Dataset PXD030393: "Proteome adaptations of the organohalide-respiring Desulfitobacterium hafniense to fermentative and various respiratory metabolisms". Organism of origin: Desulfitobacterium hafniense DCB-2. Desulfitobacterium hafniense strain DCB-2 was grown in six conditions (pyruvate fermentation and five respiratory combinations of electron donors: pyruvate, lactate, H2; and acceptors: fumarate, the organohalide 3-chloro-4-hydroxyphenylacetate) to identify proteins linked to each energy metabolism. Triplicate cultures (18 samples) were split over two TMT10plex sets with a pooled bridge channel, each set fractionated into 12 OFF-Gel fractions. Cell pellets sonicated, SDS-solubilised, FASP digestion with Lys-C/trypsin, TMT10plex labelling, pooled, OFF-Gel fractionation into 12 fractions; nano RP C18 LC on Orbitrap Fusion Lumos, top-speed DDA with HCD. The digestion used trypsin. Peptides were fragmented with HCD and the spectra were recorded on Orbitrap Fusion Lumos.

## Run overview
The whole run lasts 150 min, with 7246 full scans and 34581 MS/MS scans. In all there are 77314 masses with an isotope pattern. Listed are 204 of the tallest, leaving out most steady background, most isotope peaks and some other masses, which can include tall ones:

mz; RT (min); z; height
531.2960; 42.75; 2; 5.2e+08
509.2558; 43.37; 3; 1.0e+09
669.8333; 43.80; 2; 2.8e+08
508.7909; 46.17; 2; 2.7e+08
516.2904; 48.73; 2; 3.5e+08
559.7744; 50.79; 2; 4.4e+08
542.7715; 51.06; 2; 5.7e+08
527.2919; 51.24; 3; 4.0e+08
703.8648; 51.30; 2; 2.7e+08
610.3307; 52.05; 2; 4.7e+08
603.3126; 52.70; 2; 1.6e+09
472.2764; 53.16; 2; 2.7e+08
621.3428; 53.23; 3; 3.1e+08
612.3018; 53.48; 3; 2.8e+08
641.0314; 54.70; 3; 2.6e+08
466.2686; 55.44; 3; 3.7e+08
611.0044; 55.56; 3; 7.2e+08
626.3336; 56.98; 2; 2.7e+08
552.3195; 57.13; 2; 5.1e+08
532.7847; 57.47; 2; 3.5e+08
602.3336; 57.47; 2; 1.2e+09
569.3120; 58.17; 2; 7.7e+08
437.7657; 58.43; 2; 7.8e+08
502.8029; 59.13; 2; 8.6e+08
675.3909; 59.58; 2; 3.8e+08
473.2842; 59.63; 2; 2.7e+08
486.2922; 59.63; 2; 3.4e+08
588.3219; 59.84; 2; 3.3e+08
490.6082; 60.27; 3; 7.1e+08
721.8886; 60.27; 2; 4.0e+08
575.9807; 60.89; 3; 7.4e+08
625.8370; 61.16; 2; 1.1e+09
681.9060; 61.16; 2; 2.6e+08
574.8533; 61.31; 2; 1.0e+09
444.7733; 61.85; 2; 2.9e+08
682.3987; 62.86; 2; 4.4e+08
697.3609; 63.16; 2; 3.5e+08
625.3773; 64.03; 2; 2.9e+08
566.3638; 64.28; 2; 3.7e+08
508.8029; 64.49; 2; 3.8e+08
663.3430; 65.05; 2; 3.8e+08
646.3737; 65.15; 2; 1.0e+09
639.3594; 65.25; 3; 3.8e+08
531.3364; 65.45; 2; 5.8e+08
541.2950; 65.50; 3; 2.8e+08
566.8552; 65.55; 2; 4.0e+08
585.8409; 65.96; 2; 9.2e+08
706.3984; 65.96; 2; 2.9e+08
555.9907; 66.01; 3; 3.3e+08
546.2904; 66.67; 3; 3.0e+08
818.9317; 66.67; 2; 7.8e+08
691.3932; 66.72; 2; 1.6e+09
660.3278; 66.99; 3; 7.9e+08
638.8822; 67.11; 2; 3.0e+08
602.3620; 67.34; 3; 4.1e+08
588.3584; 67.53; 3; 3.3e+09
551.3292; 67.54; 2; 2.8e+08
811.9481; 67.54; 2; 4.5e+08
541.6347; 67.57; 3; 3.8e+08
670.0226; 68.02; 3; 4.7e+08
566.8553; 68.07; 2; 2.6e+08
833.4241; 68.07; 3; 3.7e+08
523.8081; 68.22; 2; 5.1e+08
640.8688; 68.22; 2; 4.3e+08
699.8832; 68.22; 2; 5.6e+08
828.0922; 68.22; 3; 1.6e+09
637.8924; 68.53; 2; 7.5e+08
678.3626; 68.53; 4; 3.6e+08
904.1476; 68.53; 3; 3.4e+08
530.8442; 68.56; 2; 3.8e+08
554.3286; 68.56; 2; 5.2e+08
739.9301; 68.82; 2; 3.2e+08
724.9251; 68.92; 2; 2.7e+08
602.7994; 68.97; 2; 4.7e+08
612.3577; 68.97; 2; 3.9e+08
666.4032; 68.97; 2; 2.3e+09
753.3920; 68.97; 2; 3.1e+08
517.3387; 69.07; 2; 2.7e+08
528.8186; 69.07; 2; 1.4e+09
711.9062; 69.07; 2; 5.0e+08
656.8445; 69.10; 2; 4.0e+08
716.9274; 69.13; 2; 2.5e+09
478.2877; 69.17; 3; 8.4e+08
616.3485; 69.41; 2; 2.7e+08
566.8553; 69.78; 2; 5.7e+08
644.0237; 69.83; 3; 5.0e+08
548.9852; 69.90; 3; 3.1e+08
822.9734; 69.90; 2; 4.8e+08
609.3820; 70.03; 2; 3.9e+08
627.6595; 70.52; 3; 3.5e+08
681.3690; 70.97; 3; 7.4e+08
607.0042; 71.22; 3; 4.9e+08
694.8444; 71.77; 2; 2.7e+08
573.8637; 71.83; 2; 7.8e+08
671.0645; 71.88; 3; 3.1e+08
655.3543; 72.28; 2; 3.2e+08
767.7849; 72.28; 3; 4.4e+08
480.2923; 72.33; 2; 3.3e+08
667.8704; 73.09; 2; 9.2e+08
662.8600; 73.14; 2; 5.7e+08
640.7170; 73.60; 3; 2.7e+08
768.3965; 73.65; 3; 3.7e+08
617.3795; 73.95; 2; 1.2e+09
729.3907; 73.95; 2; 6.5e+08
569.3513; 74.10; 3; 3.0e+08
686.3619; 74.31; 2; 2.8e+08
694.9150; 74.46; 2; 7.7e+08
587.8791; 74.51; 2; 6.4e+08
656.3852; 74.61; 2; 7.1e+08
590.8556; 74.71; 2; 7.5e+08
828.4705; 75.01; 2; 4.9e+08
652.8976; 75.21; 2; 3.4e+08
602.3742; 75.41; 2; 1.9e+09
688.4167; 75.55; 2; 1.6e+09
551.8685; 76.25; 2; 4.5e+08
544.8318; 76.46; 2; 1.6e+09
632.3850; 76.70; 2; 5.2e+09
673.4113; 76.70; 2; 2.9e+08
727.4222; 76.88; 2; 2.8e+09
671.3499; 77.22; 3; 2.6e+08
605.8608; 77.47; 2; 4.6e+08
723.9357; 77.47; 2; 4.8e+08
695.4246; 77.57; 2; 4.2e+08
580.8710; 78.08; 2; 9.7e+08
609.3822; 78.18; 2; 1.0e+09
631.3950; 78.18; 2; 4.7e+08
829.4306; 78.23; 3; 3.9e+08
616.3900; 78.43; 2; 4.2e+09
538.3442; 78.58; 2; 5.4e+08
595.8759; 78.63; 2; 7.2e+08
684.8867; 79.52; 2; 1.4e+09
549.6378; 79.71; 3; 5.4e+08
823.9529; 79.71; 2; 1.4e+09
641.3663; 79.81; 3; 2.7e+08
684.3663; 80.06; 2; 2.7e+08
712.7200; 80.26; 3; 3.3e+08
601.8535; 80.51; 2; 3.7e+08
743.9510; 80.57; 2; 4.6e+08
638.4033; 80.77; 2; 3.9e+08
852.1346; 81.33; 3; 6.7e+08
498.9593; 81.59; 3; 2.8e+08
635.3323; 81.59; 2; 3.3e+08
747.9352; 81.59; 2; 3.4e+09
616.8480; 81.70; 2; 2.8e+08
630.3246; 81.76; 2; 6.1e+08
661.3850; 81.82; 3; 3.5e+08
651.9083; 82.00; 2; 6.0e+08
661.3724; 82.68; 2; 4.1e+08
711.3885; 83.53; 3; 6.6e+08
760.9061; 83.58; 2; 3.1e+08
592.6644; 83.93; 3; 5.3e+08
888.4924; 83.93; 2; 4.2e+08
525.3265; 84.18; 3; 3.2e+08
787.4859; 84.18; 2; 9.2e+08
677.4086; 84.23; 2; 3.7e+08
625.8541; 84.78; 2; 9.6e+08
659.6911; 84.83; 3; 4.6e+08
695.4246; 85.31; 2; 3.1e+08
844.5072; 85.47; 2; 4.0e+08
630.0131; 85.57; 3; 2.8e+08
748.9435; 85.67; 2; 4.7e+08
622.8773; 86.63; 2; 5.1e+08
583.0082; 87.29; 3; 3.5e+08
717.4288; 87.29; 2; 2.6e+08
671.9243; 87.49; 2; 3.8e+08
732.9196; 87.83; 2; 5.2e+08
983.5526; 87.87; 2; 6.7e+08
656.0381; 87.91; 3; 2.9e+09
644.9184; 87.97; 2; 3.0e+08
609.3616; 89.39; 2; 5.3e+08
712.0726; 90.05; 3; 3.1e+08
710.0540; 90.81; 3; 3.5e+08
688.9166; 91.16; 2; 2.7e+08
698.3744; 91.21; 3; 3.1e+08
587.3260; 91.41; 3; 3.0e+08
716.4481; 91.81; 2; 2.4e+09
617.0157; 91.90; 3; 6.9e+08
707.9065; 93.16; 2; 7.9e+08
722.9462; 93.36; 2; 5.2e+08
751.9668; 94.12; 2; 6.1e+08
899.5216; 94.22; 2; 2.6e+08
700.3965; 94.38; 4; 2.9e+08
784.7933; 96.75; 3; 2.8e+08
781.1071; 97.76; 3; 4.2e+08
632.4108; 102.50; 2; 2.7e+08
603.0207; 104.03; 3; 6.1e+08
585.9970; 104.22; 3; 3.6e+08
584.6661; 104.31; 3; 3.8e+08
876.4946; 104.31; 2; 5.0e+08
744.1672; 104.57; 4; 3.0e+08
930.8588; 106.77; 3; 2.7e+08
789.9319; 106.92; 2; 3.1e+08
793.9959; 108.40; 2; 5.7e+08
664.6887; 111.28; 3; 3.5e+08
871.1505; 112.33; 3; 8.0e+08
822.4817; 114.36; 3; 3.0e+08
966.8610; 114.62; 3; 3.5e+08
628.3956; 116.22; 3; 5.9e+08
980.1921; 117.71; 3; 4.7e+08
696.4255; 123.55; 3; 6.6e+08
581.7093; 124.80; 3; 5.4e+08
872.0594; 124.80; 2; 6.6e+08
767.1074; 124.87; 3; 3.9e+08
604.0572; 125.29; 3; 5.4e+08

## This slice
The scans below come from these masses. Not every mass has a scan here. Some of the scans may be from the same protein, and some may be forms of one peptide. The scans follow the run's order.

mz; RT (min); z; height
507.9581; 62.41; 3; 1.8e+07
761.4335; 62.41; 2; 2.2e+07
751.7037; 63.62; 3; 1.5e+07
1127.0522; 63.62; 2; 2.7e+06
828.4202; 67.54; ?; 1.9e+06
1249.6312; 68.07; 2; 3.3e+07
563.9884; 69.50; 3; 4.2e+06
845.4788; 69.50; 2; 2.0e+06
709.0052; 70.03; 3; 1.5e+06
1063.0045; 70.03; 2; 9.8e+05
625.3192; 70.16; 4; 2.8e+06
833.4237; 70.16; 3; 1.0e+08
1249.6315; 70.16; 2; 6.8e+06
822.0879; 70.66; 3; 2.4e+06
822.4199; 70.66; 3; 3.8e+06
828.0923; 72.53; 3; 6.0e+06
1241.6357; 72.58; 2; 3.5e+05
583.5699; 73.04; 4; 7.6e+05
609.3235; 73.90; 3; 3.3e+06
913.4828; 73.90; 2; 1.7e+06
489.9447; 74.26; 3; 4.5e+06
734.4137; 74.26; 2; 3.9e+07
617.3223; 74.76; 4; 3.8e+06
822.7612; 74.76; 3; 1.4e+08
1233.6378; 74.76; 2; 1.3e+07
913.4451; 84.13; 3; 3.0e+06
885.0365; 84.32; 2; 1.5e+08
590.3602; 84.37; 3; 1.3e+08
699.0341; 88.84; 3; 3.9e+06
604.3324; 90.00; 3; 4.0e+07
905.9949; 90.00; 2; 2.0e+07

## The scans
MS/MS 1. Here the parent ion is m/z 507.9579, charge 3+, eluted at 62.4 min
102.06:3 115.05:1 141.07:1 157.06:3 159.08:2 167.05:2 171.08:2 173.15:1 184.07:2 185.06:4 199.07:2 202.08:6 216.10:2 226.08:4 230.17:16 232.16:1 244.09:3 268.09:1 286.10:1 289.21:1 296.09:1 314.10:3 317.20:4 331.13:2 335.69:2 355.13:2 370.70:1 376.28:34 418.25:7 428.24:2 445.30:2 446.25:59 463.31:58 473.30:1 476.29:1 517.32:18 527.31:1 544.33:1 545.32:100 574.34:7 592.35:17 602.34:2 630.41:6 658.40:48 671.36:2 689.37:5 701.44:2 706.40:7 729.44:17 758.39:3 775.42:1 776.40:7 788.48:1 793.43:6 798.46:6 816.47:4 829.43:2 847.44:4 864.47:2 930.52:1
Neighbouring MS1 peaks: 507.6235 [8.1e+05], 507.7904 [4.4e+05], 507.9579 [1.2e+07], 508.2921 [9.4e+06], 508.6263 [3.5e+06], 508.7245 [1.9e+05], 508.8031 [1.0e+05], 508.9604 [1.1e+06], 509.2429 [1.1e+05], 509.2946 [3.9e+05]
Leading candidate: [TMT6plex]-SEVIASNESK[TMT6plex], 0.99
Protein: Putative cell wall binding repeat 2-containing protein (Dhaf_4483, B8FWI6)
Fragment ions:
102.06 3 immonium E
115.05 1 ?
141.07 1 int. AS-H2O
157.06 3 ?
159.08 2 int. AS
167.05 2 ?
171.08 2 ?
173.15 1 ?
184.07 2 int. SN-H2O
185.06 4 ?
199.07 2 ?
202.08 6 int. SN
216.10 2 int. NE-CO
226.08 4 int. NE-H2O
230.17 16 cleaved tag
232.16 1 y2²⁺
244.09 3 int. NE
268.09 1 ?
286.10 1 ?
289.21 1 a1
296.09 1 ?
314.10 3 ?
317.20 4 b1
331.13 2 int. SNE
335.69 2 ?
355.13 2 ?
370.70 1 ?
376.28 34 y1
418.25 7 a2
428.24 2 b2-H2O
445.30 2 y2-H2O
446.25 59 b2
463.31 58 y2
473.30 1 ?
476.29 1 ?
517.32 18 a3
527.31 1 b3-H2O
544.33 1 ?
545.32 100 b3
574.34 7 y3-H2O
592.35 17 y3
602.34 2 ?
630.41 6 a4
658.40 48 b4
671.36 2 ?
689.37 5 y4-NH3
701.44 2 a5
706.40 7 y4
729.44 17 b5
758.39 3 ?
775.42 1 y5-H2O
776.40 7 y5-NH3
788.48 1 a6
793.43 6 y5
798.46 6 b6-H2O
816.47 4 b6
829.43 2 ?
847.44 4 y6-NH3
864.47 2 y6
930.52 1 b7

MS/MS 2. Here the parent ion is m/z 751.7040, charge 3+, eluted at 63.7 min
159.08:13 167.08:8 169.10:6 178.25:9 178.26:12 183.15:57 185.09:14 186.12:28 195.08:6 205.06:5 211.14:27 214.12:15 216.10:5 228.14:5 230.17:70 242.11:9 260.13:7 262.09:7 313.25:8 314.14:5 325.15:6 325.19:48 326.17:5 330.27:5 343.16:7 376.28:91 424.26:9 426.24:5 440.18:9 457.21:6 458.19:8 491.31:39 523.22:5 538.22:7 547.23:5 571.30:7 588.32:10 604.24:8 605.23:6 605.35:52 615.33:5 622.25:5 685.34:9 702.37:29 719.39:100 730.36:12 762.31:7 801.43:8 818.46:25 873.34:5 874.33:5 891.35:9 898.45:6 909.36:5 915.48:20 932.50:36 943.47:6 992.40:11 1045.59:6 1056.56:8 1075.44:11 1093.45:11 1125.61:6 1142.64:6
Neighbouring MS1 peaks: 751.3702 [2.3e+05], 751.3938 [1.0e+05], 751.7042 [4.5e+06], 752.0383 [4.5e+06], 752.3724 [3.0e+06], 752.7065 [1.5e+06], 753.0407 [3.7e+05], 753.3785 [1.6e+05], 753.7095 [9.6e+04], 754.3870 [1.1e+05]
Leading candidate: TGTTNM[Oxidation]GTETTPINVNNDK[TMT6plex], 0.99
Protein: Putative cell wall binding repeat 2-containing protein (Dhaf_4483, B8FWI6)
Fragment ions:
159.08 13 b2
167.08 8 ?
169.10 6 ?
178.25 9 ?
178.26 12 ?
183.15 57 int. PI-CO
185.09 14 ?
186.12 28 int. NV-CO
195.08 6 ?
205.06 5 int. M[Oxidation]G
211.14 27 int. PI
214.12 15 int. NV
216.10 5 int. TN
228.14 5 int. IN
230.17 70 cleaved tag
242.11 9 b3-H2O
260.13 7 b3
262.09 7 int. NM[Oxidation]
313.25 8 ?
314.14 5 ?
325.15 6 ?
325.19 48 int. PIN
326.17 5 ?
330.27 5 ?
343.16 7 b4-H2O
376.28 91 y1
424.26 9 int. PINV
426.24 5 int. TPIN
440.18 9 ?
457.21 6 b5-H2O
458.19 8 b5-NH3
491.31 39 y2
523.22 5 ?
538.22 7 ?
547.23 5 ?
571.30 7 ?
588.32 10 y3-NH3
604.24 8 b6-H2O
605.23 6 b6-NH3
605.35 52 y3
615.33 5 ?
622.25 5 b6
685.34 9 ?
702.37 29 y4-NH3
719.39 100 y4
730.36 12 ?
762.31 7 b8-H2O
801.43 8 y5-NH3
818.46 25 y5
873.34 5 ?
874.33 5 ?
891.35 9 b9-H2O
898.45 6 ?
909.36 5 b9
915.48 20 y6-NH3
932.50 36 y6
943.47 6 ?
992.40 11 b10-H2O
1045.59 6 y7
1056.56 8 ?
1075.44 11 ?
1093.45 11 b11-H2O
1125.61 6 y8-NH3
1142.64 6 y8

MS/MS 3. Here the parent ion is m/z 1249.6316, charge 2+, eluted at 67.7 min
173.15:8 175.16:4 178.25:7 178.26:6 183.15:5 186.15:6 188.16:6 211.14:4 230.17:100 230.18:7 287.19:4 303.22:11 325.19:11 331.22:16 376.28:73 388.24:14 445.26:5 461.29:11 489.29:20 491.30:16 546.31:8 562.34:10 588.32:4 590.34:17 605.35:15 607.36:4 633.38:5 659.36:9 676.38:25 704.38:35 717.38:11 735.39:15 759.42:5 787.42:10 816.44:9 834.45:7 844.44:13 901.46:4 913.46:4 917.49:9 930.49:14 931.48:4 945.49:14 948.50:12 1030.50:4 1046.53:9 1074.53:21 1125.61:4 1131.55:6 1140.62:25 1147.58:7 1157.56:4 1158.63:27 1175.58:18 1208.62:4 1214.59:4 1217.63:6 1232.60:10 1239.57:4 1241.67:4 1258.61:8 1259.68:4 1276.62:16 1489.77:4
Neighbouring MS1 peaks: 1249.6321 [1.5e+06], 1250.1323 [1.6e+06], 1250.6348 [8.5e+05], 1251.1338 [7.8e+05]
Leading candidate: no peptide assigned

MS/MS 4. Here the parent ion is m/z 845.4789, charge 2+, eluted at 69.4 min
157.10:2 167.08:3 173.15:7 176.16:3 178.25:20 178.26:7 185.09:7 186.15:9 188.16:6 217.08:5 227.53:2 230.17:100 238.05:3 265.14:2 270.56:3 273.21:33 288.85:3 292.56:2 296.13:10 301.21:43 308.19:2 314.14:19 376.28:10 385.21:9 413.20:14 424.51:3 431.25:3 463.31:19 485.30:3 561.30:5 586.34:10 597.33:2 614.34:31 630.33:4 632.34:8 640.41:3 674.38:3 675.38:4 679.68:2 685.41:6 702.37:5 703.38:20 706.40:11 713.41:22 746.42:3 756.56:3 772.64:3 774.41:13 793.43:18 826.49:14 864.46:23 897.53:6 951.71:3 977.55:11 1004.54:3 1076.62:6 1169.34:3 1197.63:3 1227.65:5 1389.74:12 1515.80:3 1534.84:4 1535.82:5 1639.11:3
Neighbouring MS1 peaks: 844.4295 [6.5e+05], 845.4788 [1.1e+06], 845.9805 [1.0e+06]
Compared with scan 1, the neutral mass is about 168.09 Da heavier. Shared peaks include that scan's y1, y2, y4, y5 and y6. Shifted by that mass: that scan's b1 to 485.30 (b3 here), b2 to 614.34 (b4 here), b3 to 713.41 (b5 here), b4 to 826.49 (b6 here), b5 to 897.53 (b7 here).
Leading candidate: [TMT6plex]-APSEVIASNESK[TMT6plex], 0.99
Protein: Putative cell wall binding repeat 2-containing protein (Dhaf_4483, B8FWI6)
Fragment ions:
157.10 2 int. PS-CO
167.08 3 int. PS-H2O
173.15 7 ?
176.16 3 ?
178.25 20 ?
178.26 7 ?
185.09 7 int. PS
186.15 9 ?
188.16 6 ?
217.08 5 int. SE
227.53 2 ?
230.17 100 cleaved tag
238.05 3 ?
265.14 2 ?
270.56 3 ?
273.21 33 a1
288.85 3 ?
292.56 2 ?
296.13 10 int. PSE-H2O
301.21 43 b1
308.19 2 ?
314.14 19 int. PSE
376.28 10 y1
385.21 9 ?
413.20 14 int. PSEV
424.51 3 ?
431.25 3 ?
463.31 19 y2
485.30 3 b3
561.30 5 ?
586.34 10 a4
597.33 2 int. PSEVIA
614.34 31 b4
630.33 4 ?
632.34 8 ?
640.41 3 ?
674.38 3 ?
675.38 4 ?
679.68 2 ?
685.41 6 a5
702.37 5 ?
703.38 20 ?
706.40 11 y4
713.41 22 b5
746.42 3 ?
756.56 3 ?
772.64 3 ?
774.41 13 ?
793.43 18 y5
826.49 14 b6
864.46 23 y6
897.53 6 b7
951.71 3 ?
977.55 11 y7
1004.54 3 ?
1076.62 6 y8
1169.34 3 ?
1197.63 3 ?
1227.65 5 b10
1389.74 12 y11
1515.80 3 ?
1534.84 4 ?
1535.82 5 ?
1639.11 3 ?

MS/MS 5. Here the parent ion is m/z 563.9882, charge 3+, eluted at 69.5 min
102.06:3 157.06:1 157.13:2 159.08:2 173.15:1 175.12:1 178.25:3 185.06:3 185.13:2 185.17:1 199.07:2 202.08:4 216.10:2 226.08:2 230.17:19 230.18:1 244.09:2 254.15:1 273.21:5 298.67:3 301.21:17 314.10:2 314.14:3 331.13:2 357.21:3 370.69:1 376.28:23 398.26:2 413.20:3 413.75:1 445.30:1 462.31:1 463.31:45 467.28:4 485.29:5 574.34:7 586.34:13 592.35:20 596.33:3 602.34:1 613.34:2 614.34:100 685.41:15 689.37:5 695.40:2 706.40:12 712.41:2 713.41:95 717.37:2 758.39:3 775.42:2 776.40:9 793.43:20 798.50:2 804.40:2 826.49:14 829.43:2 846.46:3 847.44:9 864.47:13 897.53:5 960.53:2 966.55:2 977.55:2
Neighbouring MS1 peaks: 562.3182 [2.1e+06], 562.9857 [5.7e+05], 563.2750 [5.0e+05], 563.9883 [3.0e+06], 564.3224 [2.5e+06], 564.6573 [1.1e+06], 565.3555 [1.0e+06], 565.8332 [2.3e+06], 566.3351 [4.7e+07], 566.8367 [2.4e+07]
The same neutral mass as scan 4, at another charge and at about the same time. Shared peaks include scan 4's b6, b7, y1, y2, y4, y5, y6 and y7.
Leading candidate: [TMT6plex]-APSEVIASNESK[TMT6plex], 0.99
Protein: Putative cell wall binding repeat 2-containing protein (Dhaf_4483, B8FWI6)
Fragment ions:
102.06 3 immonium E
157.06 1 ?
157.13 2 int. IA-CO
159.08 2 int. AS
173.15 1 ?
175.12 1 ?
178.25 3 ?
185.06 3 ?
185.13 2 int. IA
185.17 1 ?
199.07 2 ?
202.08 4 int. SN
216.10 2 int. NE-CO
226.08 2 int. NE-H2O
230.17 19 cleaved tag
230.18 1 ?
244.09 2 int. NE
254.15 1 ?
273.21 5 a1
298.67 3 ?
301.21 17 b1
314.10 2 ?
314.14 3 int. PSE
331.13 2 int. SNE
357.21 3 ?
370.69 1 ?
376.28 23 y1
398.26 2 b2
413.20 3 int. PSEV
413.75 1 ?
445.30 1 y2-H2O
462.31 1 ?
463.31 45 y2
467.28 4 b3-H2O
485.29 5 b3
574.34 7 y3-H2O
586.34 13 a4
592.35 20 y3
596.33 3 b4-H2O
602.34 1 ?
613.34 2 ?
614.34 100 b4
685.41 15 a5
689.37 5 y4-NH3
695.40 2 b5-H2O
706.40 12 y4
712.41 2 ?
713.41 95 b5
717.37 2 ?
758.39 3 ?
775.42 2 y5-H2O
776.40 9 y5-NH3
793.43 20 y5
798.50 2 a6
804.40 2 ?
826.49 14 b6
829.43 2 ?
846.46 3 y6-H2O
847.44 9 y6-NH3
864.47 13 y6
897.53 5 b7
960.53 2 y7-NH3
966.55 2 b8-H2O
977.55 2 y7

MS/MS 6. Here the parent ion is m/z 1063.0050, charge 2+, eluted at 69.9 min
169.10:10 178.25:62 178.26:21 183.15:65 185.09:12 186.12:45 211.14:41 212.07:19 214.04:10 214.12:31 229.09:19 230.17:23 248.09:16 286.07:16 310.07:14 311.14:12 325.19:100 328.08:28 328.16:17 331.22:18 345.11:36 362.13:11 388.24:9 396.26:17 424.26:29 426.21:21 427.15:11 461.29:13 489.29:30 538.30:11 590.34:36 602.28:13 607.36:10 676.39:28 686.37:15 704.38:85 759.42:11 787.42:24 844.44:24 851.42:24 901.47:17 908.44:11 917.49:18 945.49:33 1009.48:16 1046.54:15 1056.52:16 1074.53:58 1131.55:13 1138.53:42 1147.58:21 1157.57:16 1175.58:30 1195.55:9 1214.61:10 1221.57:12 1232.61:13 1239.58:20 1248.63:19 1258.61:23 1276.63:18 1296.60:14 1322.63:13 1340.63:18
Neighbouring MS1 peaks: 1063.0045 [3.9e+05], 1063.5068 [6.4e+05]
Leading candidate: [TMT6plex]-TGTTNM[Oxidation]GTETTPINVNND, 0.99
Protein: Putative cell wall binding repeat 2-containing protein (Dhaf_4483, B8FWI6)
Fragment ions:
169.10 10 ?
178.25 62 ?
178.26 21 ?
183.15 65 ?
185.09 12 ?
186.12 45 ?
211.14 41 ?
212.07 19 ?
214.04 10 ?
214.12 31 ?
229.09 19 ?
230.17 23 cleaved tag
248.09 16 y2
286.07 16 ?
310.07 14 ?
311.14 12 ?
325.19 100 int. PIN
328.08 28 ?
328.16 17 int. NVN
331.22 18 b1
345.11 36 y3-NH3
362.13 11 y3
388.24 9 b2
396.26 17 ?
424.26 29 int. PINV
426.21 21 ?
427.15 11 ?
461.29 13 a3
489.29 30 b3
538.30 11 int. PINVN
590.34 36 b4
602.28 13 ?
607.36 10 ?
676.39 28 a5
686.37 15 b5-H2O
704.38 85 b5
759.42 11 ?
787.42 24 b6-CH4SO
844.44 24 b7-CH4SO
851.42 24 b6
901.47 17 ?
908.44 11 b7
917.49 18 ?
945.49 33 b8-CH4SO
1009.48 16 b8
1046.54 15 ?
1056.52 16 ?
1074.53 58 b9-CH4SO
1131.55 13 ?
1138.53 42 b9
1147.58 21 ?
1157.57 16 ?
1175.58 30 b10-CH4SO
1195.55 9 ?
1214.61 10 ?
1221.57 12 b10-H2O
1232.61 13 ?
1239.58 20 b10
1248.63 19 ?
1258.61 23 ?
1276.63 18 b11-CH4SO
1296.60 14 ?
1322.63 13 b11-H2O
1340.63 18 b11

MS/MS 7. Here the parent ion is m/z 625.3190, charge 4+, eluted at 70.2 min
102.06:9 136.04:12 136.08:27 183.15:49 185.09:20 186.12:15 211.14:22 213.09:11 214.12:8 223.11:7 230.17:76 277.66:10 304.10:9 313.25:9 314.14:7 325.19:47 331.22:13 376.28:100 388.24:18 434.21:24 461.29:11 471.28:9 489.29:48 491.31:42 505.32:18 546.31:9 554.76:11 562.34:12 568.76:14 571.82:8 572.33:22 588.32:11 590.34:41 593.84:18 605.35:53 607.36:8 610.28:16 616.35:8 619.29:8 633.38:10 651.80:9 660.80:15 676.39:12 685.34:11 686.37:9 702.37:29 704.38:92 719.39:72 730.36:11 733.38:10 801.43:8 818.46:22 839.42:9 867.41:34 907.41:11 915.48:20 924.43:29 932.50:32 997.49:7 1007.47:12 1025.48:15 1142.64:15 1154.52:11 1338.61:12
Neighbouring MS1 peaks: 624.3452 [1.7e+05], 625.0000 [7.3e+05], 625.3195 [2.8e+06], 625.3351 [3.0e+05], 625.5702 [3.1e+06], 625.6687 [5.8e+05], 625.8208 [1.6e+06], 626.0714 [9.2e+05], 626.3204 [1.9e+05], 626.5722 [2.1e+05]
Compared with scan 2, this peptide measures about 245.16 Da heavier. Recurring here: scan 2's y1, y2, y3, y4, y5, y6 and y8. Moved by the same mass: that scan's b6 to 867.41, b9 to 1154.52.
Leading candidate: [TMT6plex]-TGTTNM[Dioxidation]GTETTPINVNNDK[TMT6plex], 0.90
Protein: Putative cell wall binding repeat 2-containing protein (Dhaf_4483, B8FWI6)
Fragment ions:
102.06 9 immonium E
136.04 12 ?
136.08 27 ?
183.15 49 int. PI-CO
185.09 20 ?
186.12 15 int. NV-CO
211.14 22 int. PI
213.09 11 ?
214.12 8 int. NV
223.11 7 ?
230.17 76 cleaved tag
277.66 10 ?
304.10 9 ?
313.25 9 ?
314.14 7 ?
325.19 47 int. PIN
331.22 13 b1
376.28 100 y1
388.24 18 b2
434.21 24 ?
461.29 11 a3
471.28 9 b3-H2O
489.29 48 b3
491.31 42 y2
505.32 18 ?
546.31 9 ?
554.76 11 ?
562.34 12 a4
568.76 14 ?
571.82 8 y8²⁺
572.33 22 b4-H2O
588.32 11 y3-NH3
590.34 41 b4
593.84 18 ?
605.35 53 y3
607.36 8 ?
610.28 16 ?
616.35 8 ?
619.29 8 ?
633.38 10 ?
651.80 9 ?
660.80 15 ?
676.39 12 a5
685.34 11 ?
686.37 9 b5-H2O
702.37 29 y4-NH3
704.38 92 b5
719.39 72 y4
730.36 11 ?
733.38 10 ?
801.43 8 y5-NH3
818.46 22 y5
839.42 9 a6
867.41 34 b6
907.41 11 b7-NH3
915.48 20 y6-NH3
924.43 29 b7
932.50 32 y6
997.49 7 a8
1007.47 12 b8-H2O
1025.48 15 b8
1142.64 15 y8
1154.52 11 b9
1338.61 12 b11-H2O

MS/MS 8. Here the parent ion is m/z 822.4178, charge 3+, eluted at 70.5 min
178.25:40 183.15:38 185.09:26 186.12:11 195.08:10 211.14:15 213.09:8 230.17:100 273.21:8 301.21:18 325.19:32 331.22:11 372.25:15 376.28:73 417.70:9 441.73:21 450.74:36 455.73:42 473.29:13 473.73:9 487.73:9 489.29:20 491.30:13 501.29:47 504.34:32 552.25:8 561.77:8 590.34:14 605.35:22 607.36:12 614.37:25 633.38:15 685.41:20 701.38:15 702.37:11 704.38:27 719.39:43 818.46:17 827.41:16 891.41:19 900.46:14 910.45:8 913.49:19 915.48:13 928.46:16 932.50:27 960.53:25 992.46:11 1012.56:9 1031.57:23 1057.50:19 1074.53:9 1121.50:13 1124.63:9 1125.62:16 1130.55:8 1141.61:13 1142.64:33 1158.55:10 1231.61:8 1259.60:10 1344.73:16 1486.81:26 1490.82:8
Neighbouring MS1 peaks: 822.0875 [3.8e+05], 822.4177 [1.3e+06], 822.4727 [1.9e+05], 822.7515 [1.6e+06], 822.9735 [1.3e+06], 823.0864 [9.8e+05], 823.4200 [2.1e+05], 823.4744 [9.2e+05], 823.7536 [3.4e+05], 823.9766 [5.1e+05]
Compared with scan 2, the neutral mass is about 212.14 Da heavier. Shared peaks include that scan's y1, y2, y3, y4, y5, y6 and y8. Shifted by that mass: that scan's b9 to 1121.50.
Leading candidate: [TMT6plex]-TGTTN[Ammonia-loss]M[Oxidation]GTETTPINVNNDK[TMT6plex], 0.70
Protein: Putative cell wall binding repeat 2-containing protein (Dhaf_4483, B8FWI6), if the peptide is right
Fragment ions:
178.25 40 ?
183.15 38 ?
185.09 26 ?
186.12 11 ?
195.08 10 ?
211.14 15 ?
213.09 8 ?
230.17 100 cleaved tag
273.21 8 ?
301.21 18 ?
325.19 32 int. PIN
331.22 11 b1
372.25 15 ?
376.28 73 y1
417.70 9 ?
441.73 21 ?
450.74 36 ?
455.73 42 ?
473.29 13 y2-H2O
473.73 9 ?
487.73 9 ?
489.29 20 b3
491.30 13 y2
501.29 47 ?
504.34 32 ?
552.25 8 ?
561.77 8 ?
590.34 14 b4
605.35 22 y3
607.36 12 ?
614.37 25 ?
633.38 15 ?
685.41 20 ?
701.38 15 y4-H2O
702.37 11 y4-NH3
704.38 27 ?
719.39 43 y4
818.46 17 y5
827.41 16 b7-CH4SO
891.41 19 b7
900.46 14 ?
910.45 8 ?
913.49 19 ?
915.48 13 y6-NH3
928.46 16 b8-CH4SO
932.50 27 y6
960.53 25 ?
992.46 11 b8
1012.56 9 ?
1031.57 23 ?
1057.50 19 b9-CH4SO
1074.53 9 ?
1121.50 13 b9
1124.63 9 y8-H2O
1125.62 16 y8-NH3
1130.55 8 ?
1141.61 13 ?
1142.64 33 y8
1158.55 10 b10-CH4SO
1231.61 8 ?
1259.60 10 b11-CH4SO
1344.73 16 y10
1486.81 26 ?
1490.82 8 ?

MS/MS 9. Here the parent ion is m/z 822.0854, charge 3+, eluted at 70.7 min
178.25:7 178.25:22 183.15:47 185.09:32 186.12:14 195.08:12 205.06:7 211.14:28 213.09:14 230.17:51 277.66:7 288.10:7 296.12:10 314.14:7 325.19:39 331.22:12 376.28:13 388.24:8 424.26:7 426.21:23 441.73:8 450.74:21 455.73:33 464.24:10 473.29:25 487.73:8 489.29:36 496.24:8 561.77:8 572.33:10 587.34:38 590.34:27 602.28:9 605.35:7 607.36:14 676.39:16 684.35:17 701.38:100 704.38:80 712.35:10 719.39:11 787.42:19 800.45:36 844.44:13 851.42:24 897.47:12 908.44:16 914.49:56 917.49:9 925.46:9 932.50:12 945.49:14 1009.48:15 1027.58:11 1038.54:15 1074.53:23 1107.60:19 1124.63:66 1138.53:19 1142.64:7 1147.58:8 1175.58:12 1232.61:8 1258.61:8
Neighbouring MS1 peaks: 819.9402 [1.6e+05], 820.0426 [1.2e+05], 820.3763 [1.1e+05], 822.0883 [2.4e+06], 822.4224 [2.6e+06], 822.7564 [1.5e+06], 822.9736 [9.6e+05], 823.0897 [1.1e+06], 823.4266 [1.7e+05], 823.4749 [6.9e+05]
Leading candidate: unidentified

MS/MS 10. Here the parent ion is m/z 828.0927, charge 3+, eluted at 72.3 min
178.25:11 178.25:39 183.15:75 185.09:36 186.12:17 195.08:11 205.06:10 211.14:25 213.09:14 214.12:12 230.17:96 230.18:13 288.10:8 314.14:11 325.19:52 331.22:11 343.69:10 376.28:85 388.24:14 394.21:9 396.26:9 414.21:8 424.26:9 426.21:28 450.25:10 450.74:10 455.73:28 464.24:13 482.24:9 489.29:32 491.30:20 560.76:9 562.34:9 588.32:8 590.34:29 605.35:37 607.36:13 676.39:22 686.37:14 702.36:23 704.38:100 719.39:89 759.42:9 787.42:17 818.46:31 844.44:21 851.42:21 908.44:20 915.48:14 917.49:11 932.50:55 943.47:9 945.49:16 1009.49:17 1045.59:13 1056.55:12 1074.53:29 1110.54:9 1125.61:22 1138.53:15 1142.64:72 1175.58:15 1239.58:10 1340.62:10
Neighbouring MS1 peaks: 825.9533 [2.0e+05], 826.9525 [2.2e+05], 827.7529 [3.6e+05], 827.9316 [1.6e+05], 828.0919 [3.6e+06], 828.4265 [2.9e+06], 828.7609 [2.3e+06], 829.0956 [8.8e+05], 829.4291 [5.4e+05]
Against scan 2, the neutral mass is about 229.17 Da heavier. Recurring here: scan 2's y1, y2, y3, y4, y5, y6, y7 and y8. Shifted by that mass: scan 2's b2 to 388.24, b3 to 489.29, b6 to 851.42, b9 to 1138.53.
Leading candidate: [TMT6plex]-TGTTNM[Oxidation]GTETTPINVNNDK[TMT6plex], 0.99
Protein: Putative cell wall binding repeat 2-containing protein (Dhaf_4483, B8FWI6)
Fragment ions:
178.25 11 ?
178.25 39 ?
183.15 75 int. PI-CO
185.09 36 ?
186.12 17 int. NV-CO
195.08 11 ?
205.06 10 int. M[Oxidation]G
211.14 25 int. PI
213.09 14 ?
214.12 12 int. NV
230.17 96 cleaved tag
230.18 13 ?
288.10 8 ?
314.14 11 ?
325.19 52 int. PIN
331.22 11 b1
343.69 10 ?
376.28 85 y1
388.24 14 b2
394.21 9 ?
396.26 9 ?
414.21 8 ?
424.26 9 int. PINV
426.21 28 ?
450.25 10 ?
450.74 10 ?
455.73 28 ?
464.24 13 ?
482.24 9 ?
489.29 32 b3
491.30 20 y2
560.76 9 ?
562.34 9 a4
588.32 8 y3-NH3
590.34 29 b4
605.35 37 y3
607.36 13 ?
676.39 22 a5
686.37 14 b5-H2O
702.36 23 y4-NH3
704.38 100 b5
719.39 89 y4
759.42 9 ?
787.42 17 b6-CH4SO
818.46 31 y5
844.44 21 b7-CH4SO
851.42 21 b6
908.44 20 b7
915.48 14 y6-NH3
917.49 11 ?
932.50 55 y6
943.47 9 ?
945.49 16 b8-CH4SO
1009.49 17 b8
1045.59 13 y7
1056.55 12 ?
1074.53 29 b9-CH4SO
1110.54 9 a9
1125.61 22 y8-NH3
1138.53 15 b9
1142.64 72 y8
1175.58 15 b10-CH4SO
1239.58 10 b10
1340.62 10 b11

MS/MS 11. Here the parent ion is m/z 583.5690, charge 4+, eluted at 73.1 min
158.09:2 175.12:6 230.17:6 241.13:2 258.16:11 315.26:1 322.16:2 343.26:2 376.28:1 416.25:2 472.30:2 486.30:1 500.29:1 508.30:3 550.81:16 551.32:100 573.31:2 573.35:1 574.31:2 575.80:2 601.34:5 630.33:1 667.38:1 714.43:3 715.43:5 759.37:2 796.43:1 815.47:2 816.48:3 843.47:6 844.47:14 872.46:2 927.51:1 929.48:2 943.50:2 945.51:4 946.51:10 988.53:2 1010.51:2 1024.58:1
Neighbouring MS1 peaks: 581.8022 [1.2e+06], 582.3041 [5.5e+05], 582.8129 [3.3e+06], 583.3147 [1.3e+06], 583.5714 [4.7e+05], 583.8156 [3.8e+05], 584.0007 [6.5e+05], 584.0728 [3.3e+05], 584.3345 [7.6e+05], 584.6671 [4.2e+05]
Leading candidate: [TMT6plex]-DIDM[Oxidation]TTLGK[TMT6plex]NNDYK[TMT6plex], 0.50
Protein: Putative cell wall binding repeat 2-containing protein (Dhaf_4483, B8FWI6), if the peptide is right
Fragment ions:
158.09 2 ?
175.12 6 ?
230.17 6 cleaved tag
241.13 2 ?
258.16 11 ?
315.26 1 ?
322.16 2 ?
343.26 2 ?
376.28 1 y1
416.25 2 ?
472.30 2 ?
486.30 1 ?
500.29 1 ?
508.30 3 ?
550.81 16 ?
551.32 100 ?
573.31 2 b3
573.35 1 ?
574.31 2 ?
575.80 2 ?
601.34 5 ?
630.33 1 ?
667.38 1 ?
714.43 3 ?
715.43 5 ?
759.37 2 ?
796.43 1 ?
815.47 2 ?
816.48 3 ?
843.47 6 ?
844.47 14 ?
872.46 2 ?
927.51 1 ?
929.48 2 ?
943.50 2 ?
945.51 4 ?
946.51 10 ?
988.53 2 ?
1010.51 2 ?
1024.58 1 ?

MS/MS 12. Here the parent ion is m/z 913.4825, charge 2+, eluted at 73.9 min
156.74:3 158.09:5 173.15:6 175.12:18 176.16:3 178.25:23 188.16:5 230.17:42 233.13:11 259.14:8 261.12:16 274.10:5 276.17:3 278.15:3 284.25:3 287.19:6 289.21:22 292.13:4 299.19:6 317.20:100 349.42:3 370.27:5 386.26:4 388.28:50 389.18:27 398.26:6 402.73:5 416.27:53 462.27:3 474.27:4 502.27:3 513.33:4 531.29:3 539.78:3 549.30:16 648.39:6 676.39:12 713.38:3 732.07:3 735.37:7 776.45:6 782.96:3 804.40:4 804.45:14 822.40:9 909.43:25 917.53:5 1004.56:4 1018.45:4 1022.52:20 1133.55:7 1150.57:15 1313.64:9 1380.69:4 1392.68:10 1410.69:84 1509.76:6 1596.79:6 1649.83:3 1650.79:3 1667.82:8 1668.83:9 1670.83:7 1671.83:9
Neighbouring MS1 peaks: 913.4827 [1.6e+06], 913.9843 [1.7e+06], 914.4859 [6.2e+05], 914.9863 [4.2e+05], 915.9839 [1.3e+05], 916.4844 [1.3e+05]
Leading candidate: [TMT6plex]-SVPYQLSSGQ[Deamidated]SSVTR, 0.98
Protein: Putative cell wall binding repeat 2-containing protein (Dhaf_4483, B8FWI6)
Fragment ions:
156.74 3 ?
158.09 5 y1-NH3
173.15 6 ?
175.12 18 y1
176.16 3 ?
178.25 23 ?
188.16 5 ?
230.17 42 cleaved tag
233.13 11 int. PY-CO
259.14 8 y2-NH3
261.12 16 int. PY
274.10 5 int. SGQ[Deamidated]
276.17 3 y2
278.15 3 ?
284.25 3 ?
287.19 6 ?
289.21 22 a1
292.13 4 int. YQ
299.19 6 ?
317.20 100 b1
349.42 3 ?
370.27 5 ?
386.26 4 ?
388.28 50 a2
389.18 27 int. PYQ
398.26 6 b2-H2O
402.73 5 ?
416.27 53 b2
462.27 3 y4
474.27 4 ?
502.27 3 int. PYQL
513.33 4 b3
531.29 3 y5-H2O
539.78 3 ?
549.30 16 y5
648.39 6 a4
676.39 12 b4
713.38 3 ?
732.07 3 ?
735.37 7 y7
776.45 6 a5
782.96 3 ?
804.40 4 ?
804.45 14 b5
822.40 9 y8
909.43 25 y9
917.53 5 b6
1004.56 4 b7
1018.45 4 ?
1022.52 20 y10
1133.55 7 y11-NH3
1150.57 15 y11
1313.64 9 y12
1380.69 4 ?
1392.68 10 y13-H2O
1410.69 84 y13
1509.76 6 y14
1596.79 6 ?
1649.83 3 ?
1650.79 3 ?
1667.82 8 ?
1668.83 9 ?
1670.83 7 ?
1671.83 9 ?

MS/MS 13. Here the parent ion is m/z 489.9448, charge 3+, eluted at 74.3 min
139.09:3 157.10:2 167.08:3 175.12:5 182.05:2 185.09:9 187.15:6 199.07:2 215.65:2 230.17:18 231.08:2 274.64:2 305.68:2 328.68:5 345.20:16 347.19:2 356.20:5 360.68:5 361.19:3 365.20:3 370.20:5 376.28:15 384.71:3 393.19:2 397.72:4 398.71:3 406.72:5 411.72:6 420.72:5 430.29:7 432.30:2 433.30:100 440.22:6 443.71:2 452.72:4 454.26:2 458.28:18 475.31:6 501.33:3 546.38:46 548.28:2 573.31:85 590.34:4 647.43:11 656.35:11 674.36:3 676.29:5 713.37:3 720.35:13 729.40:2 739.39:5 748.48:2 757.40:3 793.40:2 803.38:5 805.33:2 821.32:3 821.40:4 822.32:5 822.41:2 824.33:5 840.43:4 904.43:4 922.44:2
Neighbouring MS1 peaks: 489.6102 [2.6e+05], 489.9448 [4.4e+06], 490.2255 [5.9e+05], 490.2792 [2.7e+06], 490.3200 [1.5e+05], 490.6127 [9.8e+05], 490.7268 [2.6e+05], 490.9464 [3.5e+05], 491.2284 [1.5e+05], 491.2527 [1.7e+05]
Leading candidate: [TMT6plex]-DIDM[Oxidation]TTLGK[TMT6plex], 0.99
Protein: Putative cell wall binding repeat 2-containing protein (Dhaf_4483, B8FWI6)
Fragment ions:
139.09 3 ?
157.10 2 ?
167.08 3 ?
175.12 5 ?
182.05 2 ?
185.09 9 ?
187.15 6 ?
199.07 2 ?
215.65 2 ?
230.17 18 cleaved tag
231.08 2 ?
274.64 2 ?
305.68 2 ?
328.68 5 ?
345.20 16 b1
347.19 2 ?
356.20 5 ?
360.68 5 ?
361.19 3 ?
365.20 3 ?
370.20 5 ?
376.28 15 y1
384.71 3 ?
393.19 2 ?
397.72 4 ?
398.71 3 ?
406.72 5 ?
411.72 6 ?
420.72 5 ?
430.29 7 a2
432.30 2 ?
433.30 100 y2
440.22 6 ?
443.71 2 ?
452.72 4 ?
454.26 2 ?
458.28 18 b2
475.31 6 ?
501.33 3 ?
546.38 46 y3
548.28 2 ?
573.31 85 b3
590.34 4 ?
647.43 11 y4
656.35 11 b4-CH4SO
674.36 3 ?
676.29 5 ?
713.37 3 ?
720.35 13 b4
729.40 2 ?
739.39 5 ?
748.48 2 y5
757.40 3 b5-CH4SO
793.40 2 a5
803.38 5 b5-H2O
805.33 2 ?
821.32 3 ?
821.40 4 b5
822.32 5 ?
822.41 2 ?
824.33 5 ?
840.43 4 ?
904.43 4 b6-H2O
922.44 2 b6

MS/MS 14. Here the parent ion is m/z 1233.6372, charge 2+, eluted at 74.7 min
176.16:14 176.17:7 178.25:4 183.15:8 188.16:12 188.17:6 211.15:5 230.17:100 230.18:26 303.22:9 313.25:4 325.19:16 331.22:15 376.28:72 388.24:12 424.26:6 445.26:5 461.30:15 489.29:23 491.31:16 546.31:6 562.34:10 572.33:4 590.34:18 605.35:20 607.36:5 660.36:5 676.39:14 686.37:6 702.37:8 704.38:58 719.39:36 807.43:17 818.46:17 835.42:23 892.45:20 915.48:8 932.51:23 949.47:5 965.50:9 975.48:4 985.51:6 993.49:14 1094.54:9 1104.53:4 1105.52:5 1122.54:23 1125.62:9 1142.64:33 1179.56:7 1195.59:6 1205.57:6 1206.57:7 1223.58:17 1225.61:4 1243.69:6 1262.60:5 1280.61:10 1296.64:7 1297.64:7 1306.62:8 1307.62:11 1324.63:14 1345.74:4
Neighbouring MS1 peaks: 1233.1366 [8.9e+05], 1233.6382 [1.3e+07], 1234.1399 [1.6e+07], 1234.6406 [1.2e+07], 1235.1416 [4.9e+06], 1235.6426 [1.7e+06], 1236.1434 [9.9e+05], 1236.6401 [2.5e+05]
Relative to scan 10, the neutral mass is about 16.00 Da lighter. The peaks in common include that scan's b5, y1, y2, y3, y4, y5, y6 and y8. Moved by the same mass: that scan's b6 to 835.42, b7 to 892.45, b8 to 993.49, b9 to 1122.54, b10 to 1223.58.
Leading candidate: [TMT6plex]-TGTTNMGTETTPINVNNDK[TMT6plex], 0.99
Protein: Putative cell wall binding repeat 2-containing protein (Dhaf_4483, B8FWI6)
Fragment ions:
176.16 14 ?
176.17 7 ?
178.25 4 ?
183.15 8 int. PI-CO
188.16 12 ?
188.17 6 ?
211.15 5 int. PI
230.17 100 cleaved tag
230.18 26 ?
303.22 9 a1
313.25 4 ?
325.19 16 int. PIN
331.22 15 b1
376.28 72 y1
388.24 12 b2
424.26 6 int. PINV
445.26 5 ?
461.30 15 a3
489.29 23 b3
491.31 16 y2
546.31 6 ?
562.34 10 a4
572.33 4 b4-H2O
590.34 18 b4
605.35 20 y3
607.36 5 ?
660.36 5 ?
676.39 14 a5
686.37 6 b5-H2O
702.37 8 y4-NH3
704.38 58 b5
719.39 36 y4
807.43 17 y13-H2O²⁺
818.46 17 y5
835.42 23 b6
892.45 20 b7
915.48 8 y6-NH3
932.51 23 y6
949.47 5 ?
965.50 9 a8
975.48 4 b8-H2O
985.51 6 ?
993.49 14 b8
1094.54 9 a9
1104.53 4 b9-H2O
1105.52 5 b9-H2O 13C
1122.54 23 b9
1125.62 9 y8-NH3
1142.64 33 y8
1179.56 7 ?
1195.59 6 a10
1205.57 6 b10-H2O
1206.57 7 b10-H2O 13C
1223.58 17 b10
1225.61 4 ?
1243.69 6 y9
1262.60 5 ?
1280.61 10 ?
1296.64 7 a11
1297.64 7 a11 13C
1306.62 8 b11-H2O
1307.62 11 b11-H2O 13C
1324.63 14 b11
1345.74 4 ?

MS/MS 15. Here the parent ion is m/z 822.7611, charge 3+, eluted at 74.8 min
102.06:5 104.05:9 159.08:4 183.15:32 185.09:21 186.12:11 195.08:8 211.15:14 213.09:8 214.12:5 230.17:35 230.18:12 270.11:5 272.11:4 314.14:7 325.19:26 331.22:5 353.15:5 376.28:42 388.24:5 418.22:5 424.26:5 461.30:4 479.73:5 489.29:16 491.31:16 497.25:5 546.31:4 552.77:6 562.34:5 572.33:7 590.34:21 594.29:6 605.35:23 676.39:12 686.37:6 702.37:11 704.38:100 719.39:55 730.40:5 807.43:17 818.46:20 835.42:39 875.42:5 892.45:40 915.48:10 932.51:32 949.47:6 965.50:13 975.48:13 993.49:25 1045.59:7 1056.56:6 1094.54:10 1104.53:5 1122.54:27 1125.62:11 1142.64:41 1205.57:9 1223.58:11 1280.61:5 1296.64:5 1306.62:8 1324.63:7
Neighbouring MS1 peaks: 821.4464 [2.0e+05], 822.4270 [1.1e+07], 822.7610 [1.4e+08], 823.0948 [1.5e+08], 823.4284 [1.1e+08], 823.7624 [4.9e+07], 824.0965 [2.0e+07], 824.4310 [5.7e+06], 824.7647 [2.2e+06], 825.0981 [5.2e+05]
The same neutral mass as scan 14, in a different charge state and at about the same time. The peaks in common include scan 14's b11, y1, y2, y3, y4, y5, y6 and y8.
Leading candidate: [TMT6plex]-TGTTNMGTETTPINVNNDK[TMT6plex], 0.99
Protein: Putative cell wall binding repeat 2-containing protein (Dhaf_4483, B8FWI6)
Fragment ions:
102.06 5 immonium E
104.05 9 immonium M
159.08 4 int. GT
183.15 32 int. PI-CO
185.09 21 ?
186.12 11 int. NV-CO
195.08 8 ?
211.15 14 int. PI
213.09 8 ?
214.12 5 int. NV
230.17 35 cleaved tag
230.18 12 ?
270.11 5 ?
272.11 4 ?
314.14 7 ?
325.19 26 int. PIN
331.22 5 b1
353.15 5 ?
376.28 42 y1
388.24 5 b2
418.22 5 ?
424.26 5 int. PINV
461.30 4 a3
479.73 5 ?
489.29 16 b3
491.31 16 y2
497.25 5 ?
546.31 4 ?
552.77 6 ?
562.34 5 a4
572.33 7 b4-H2O
590.34 21 b4
594.29 6 ?
605.35 23 y3
676.39 12 a5
686.37 6 b5-H2O
702.37 11 y4-NH3
704.38 100 b5
719.39 55 y4
730.40 5 ?
807.43 17 y13-H2O²⁺
818.46 20 y5
835.42 39 b6
875.42 5 b7-NH3
892.45 40 b7
915.48 10 y6-NH3
932.51 32 y6
949.47 6 ?
965.50 13 a8
975.48 13 b8-H2O
993.49 25 b8
1045.59 7 y7
1056.56 6 ?
1094.54 10 a9
1104.53 5 b9-H2O
1122.54 27 b9
1125.62 11 y8-NH3
1142.64 41 y8
1205.57 9 b10-H2O
1223.58 11 b10
1280.61 5 ?
1296.64 5 a11
1306.62 8 b11-H2O
1324.63 7 b11

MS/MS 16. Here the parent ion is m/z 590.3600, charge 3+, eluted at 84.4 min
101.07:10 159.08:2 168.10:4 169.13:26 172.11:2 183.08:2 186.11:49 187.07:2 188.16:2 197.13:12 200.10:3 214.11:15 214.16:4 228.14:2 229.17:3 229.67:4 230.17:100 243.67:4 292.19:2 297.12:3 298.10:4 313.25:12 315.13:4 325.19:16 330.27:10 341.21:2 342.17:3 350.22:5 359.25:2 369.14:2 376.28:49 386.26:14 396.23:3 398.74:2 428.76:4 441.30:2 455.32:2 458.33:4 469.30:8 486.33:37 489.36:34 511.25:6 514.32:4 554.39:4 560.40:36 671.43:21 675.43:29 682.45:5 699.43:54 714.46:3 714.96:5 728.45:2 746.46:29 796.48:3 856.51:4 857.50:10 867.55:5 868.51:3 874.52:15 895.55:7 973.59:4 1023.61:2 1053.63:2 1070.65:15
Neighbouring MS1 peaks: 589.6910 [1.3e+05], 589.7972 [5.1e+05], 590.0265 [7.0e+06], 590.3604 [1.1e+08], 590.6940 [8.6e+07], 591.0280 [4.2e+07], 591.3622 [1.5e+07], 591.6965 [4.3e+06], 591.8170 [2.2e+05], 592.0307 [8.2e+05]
Leading candidate: [TMT6plex]-IQK[Succinyl]PVQADALK[TMT6plex], 0.90
Protein: Putative cell wall binding repeat 2-containing protein (Dhaf_4483, B8FWI6)
Fragment ions:
101.07 10 immonium Q
159.08 2 int. AD-CO
168.10 4 ?
169.13 26 int. PV-CO
172.11 2 int. QA-CO
183.08 2 ?
186.11 49 ?
187.07 2 int. AD
188.16 2 ?
197.13 12 int. PV
200.10 3 int. QA
214.11 15 ?
214.16 4 ?
228.14 2 int. VQ
229.17 3 ?
229.67 4 ?
230.17 100 cleaved tag
243.67 4 ?
292.19 2 ?
297.12 3 ?
298.10 4 ?
313.25 12 ?
315.13 4 int. QAD
325.19 16 int. PVQ
330.27 10 ?
341.21 2 b3-H2O²⁺
342.17 3 ?
350.22 5 b3²⁺
359.25 2 y1-NH3
369.14 2 ?
376.28 49 y1
386.26 14 ?
396.23 3 int. PVQA
398.74 2 b4²⁺
428.76 4 y6-H2O²⁺
441.30 2 ?
455.32 2 ?
458.33 4 ?
469.30 8 ?
486.33 37 ?
489.36 34 y2
511.25 6 int. PVQAD
514.32 4 ?
554.39 4 ?
560.40 36 y3
671.43 21 a3
675.43 29 y4
682.45 5 ?
699.43 54 b3
714.46 3 ?
714.96 5 ?
728.45 2 y5-H2O
746.46 29 y5
796.48 3 b4
856.51 4 y6-H2O
857.50 10 y6-NH3
867.55 5 a5
868.51 3 ?
874.52 15 y6
895.55 7 b5
973.59 4 y7
1023.61 2 b6
1053.63 2 y8-NH3
1070.65 15 y8

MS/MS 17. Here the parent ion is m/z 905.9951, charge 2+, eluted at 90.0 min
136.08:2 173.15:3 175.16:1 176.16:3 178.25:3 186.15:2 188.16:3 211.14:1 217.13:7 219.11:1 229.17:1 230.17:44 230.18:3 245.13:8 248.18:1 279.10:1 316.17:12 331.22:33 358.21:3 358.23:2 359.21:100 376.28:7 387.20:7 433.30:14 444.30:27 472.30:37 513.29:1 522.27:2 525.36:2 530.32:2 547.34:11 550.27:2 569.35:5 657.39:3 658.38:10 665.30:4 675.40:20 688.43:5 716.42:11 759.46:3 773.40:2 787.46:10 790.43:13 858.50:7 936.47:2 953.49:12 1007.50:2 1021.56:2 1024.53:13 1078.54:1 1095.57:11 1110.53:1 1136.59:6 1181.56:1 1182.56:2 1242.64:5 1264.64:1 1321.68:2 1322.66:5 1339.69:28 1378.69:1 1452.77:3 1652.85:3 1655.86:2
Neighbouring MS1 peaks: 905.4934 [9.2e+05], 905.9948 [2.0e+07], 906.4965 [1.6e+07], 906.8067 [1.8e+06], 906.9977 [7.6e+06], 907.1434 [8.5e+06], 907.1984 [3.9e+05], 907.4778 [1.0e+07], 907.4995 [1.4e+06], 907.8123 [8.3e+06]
Leading candidate: [TMT6plex]-EIPFAAYDQNGK[TMT6plex], 0.99
Protein: Putative cell wall binding repeat 2-containing protein (Dhaf_4483, B8FWI6)
Fragment ions:
136.08 2 immonium Y
173.15 3 ?
175.16 1 ?
176.16 3 ?
178.25 3 ?
186.15 2 ?
188.16 3 ?
211.14 1 int. IP
217.13 7 int. PF-CO
219.11 1 int. FA
229.17 1 ?
230.17 44 cleaved tag
230.18 3 ?
245.13 8 int. PF
248.18 1 ?
279.10 1 int. YD
316.17 12 int. PFA
331.22 33 a1
358.21 3 int. IPF
358.23 2 ?
359.21 100 b1
376.28 7 y1
387.20 7 int. PFAA
433.30 14 y2
444.30 27 a2
472.30 37 b2
513.29 1 ?
522.27 2 ?
525.36 2 ?
530.32 2 y3-NH3
547.34 11 y3
550.27 2 int. PFAAY
569.35 5 b3
657.39 3 y4-H2O
658.38 10 y4-NH3
665.30 4 int. PFAAYD
675.40 20 y4
688.43 5 a4
716.42 11 b4
759.46 3 a5
773.40 2 y5-NH3
787.46 10 b5
790.43 13 y5
858.50 7 b6
936.47 2 y6-NH3
953.49 12 y6
1007.50 2 y7-NH3
1021.56 2 b7
1024.53 13 y7
1078.54 1 y8-NH3
1095.57 11 y8
1110.53 1 ?
1136.59 6 b8
1181.56 1 ?
1182.56 2 ?
1242.64 5 y9
1264.64 1 b9
1321.68 2 y10-H2O
1322.66 5 y10-NH3
1339.69 28 y10
1378.69 1 b10
1452.77 3 y11
1652.85 3 ?
1655.86 2 ?

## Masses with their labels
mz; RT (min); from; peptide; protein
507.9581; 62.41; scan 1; [TMT6plex]-SEVIASNESK[TMT6plex]; Putative cell wall binding repeat 2-containing protein (B8FWI6)
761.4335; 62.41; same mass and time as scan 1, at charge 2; [TMT6plex]-SEVIASNESK[TMT6plex]; Putative cell wall binding repeat 2-containing protein (B8FWI6)
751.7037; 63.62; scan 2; TGTTNM[Oxidation]GTETTPINVNNDK[TMT6plex]; Putative cell wall binding repeat 2-containing protein (B8FWI6)
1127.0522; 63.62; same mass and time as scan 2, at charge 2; TGTTNM[Oxidation]GTETTPINVNNDK[TMT6plex]; Putative cell wall binding repeat 2-containing protein (B8FWI6)
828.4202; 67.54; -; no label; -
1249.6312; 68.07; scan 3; no label; -
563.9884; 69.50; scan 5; [TMT6plex]-APSEVIASNESK[TMT6plex]; Putative cell wall binding repeat 2-containing protein (B8FWI6)
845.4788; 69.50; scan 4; [TMT6plex]-APSEVIASNESK[TMT6plex]; Putative cell wall binding repeat 2-containing protein (B8FWI6)
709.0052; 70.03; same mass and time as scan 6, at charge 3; [TMT6plex]-TGTTNM[Oxidation]GTETTPINVNND; Putative cell wall binding repeat 2-containing protein (B8FWI6)
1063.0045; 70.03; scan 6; [TMT6plex]-TGTTNM[Oxidation]GTETTPINVNND; Putative cell wall binding repeat 2-containing protein (B8FWI6)
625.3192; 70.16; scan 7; [TMT6plex]-TGTTNM[Dioxidation]GTETTPINVNNDK[TMT6plex]; Putative cell wall binding repeat 2-containing protein (B8FWI6)
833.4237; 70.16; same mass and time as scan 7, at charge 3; [TMT6plex]-TGTTNM[Dioxidation]GTETTPINVNNDK[TMT6plex]; Putative cell wall binding repeat 2-containing protein (B8FWI6)
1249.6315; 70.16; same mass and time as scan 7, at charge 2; [TMT6plex]-TGTTNM[Dioxidation]GTETTPINVNNDK[TMT6plex]; Putative cell wall binding repeat 2-containing protein (B8FWI6)
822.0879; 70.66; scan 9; no label; -
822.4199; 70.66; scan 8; [TMT6plex]-TGTTN[Ammonia-loss]M[Oxidation]GTETTPINVNNDK[TMT6plex] (uncertain); Putative cell wall binding repeat 2-containing protein (B8FWI6), if the peptide is right
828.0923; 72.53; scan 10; [TMT6plex]-TGTTNM[Oxidation]GTETTPINVNNDK[TMT6plex]; Putative cell wall binding repeat 2-containing protein (B8FWI6)
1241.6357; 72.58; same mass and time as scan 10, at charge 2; [TMT6plex]-TGTTNM[Oxidation]GTETTPINVNNDK[TMT6plex]; Putative cell wall binding repeat 2-containing protein (B8FWI6)
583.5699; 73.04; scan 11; [TMT6plex]-DIDM[Oxidation]TTLGK[TMT6plex]NNDYK[TMT6plex] (only a guess); Putative cell wall binding repeat 2-containing protein (B8FWI6), if the peptide is right
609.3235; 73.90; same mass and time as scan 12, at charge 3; [TMT6plex]-SVPYQLSSGQ[Deamidated]SSVTR; Putative cell wall binding repeat 2-containing protein (B8FWI6)
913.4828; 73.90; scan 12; [TMT6plex]-SVPYQLSSGQ[Deamidated]SSVTR; Putative cell wall binding repeat 2-containing protein (B8FWI6)
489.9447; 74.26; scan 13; [TMT6plex]-DIDM[Oxidation]TTLGK[TMT6plex]; Putative cell wall binding repeat 2-containing protein (B8FWI6)
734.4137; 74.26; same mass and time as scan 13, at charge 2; [TMT6plex]-DIDM[Oxidation]TTLGK[TMT6plex]; Putative cell wall binding repeat 2-containing protein (B8FWI6)
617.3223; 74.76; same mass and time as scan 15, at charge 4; [TMT6plex]-TGTTNMGTETTPINVNNDK[TMT6plex]; Putative cell wall binding repeat 2-containing protein (B8FWI6)
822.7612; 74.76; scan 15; [TMT6plex]-TGTTNMGTETTPINVNNDK[TMT6plex]; Putative cell wall binding repeat 2-containing protein (B8FWI6)
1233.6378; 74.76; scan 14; [TMT6plex]-TGTTNMGTETTPINVNNDK[TMT6plex]; Putative cell wall binding repeat 2-containing protein (B8FWI6)
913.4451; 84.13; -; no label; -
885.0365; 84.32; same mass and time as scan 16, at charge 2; [TMT6plex]-IQK[Succinyl]PVQADALK[TMT6plex]; Putative cell wall binding repeat 2-containing protein (B8FWI6)
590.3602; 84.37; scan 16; [TMT6plex]-IQK[Succinyl]PVQADALK[TMT6plex]; Putative cell wall binding repeat 2-containing protein (B8FWI6)
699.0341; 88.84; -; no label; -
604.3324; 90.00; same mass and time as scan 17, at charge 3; [TMT6plex]-EIPFAAYDQNGK[TMT6plex]; Putative cell wall binding repeat 2-containing protein (B8FWI6)
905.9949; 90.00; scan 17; [TMT6plex]-EIPFAAYDQNGK[TMT6plex]; Putative cell wall binding repeat 2-containing protein (B8FWI6)

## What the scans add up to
- Scans 1, 2, 4, 5, 6, 7, 10, 12, 13, 14, 15, 16 and 17: 8 peptides of Putative cell wall binding repeat 2-containing protein (Dhaf_4483, B8FWI6). These scans cover residues 633-656, 689-703, 722-732, 780-788 and 819-837 of its 1135 residues. Scans 8 and 11 may belong here too.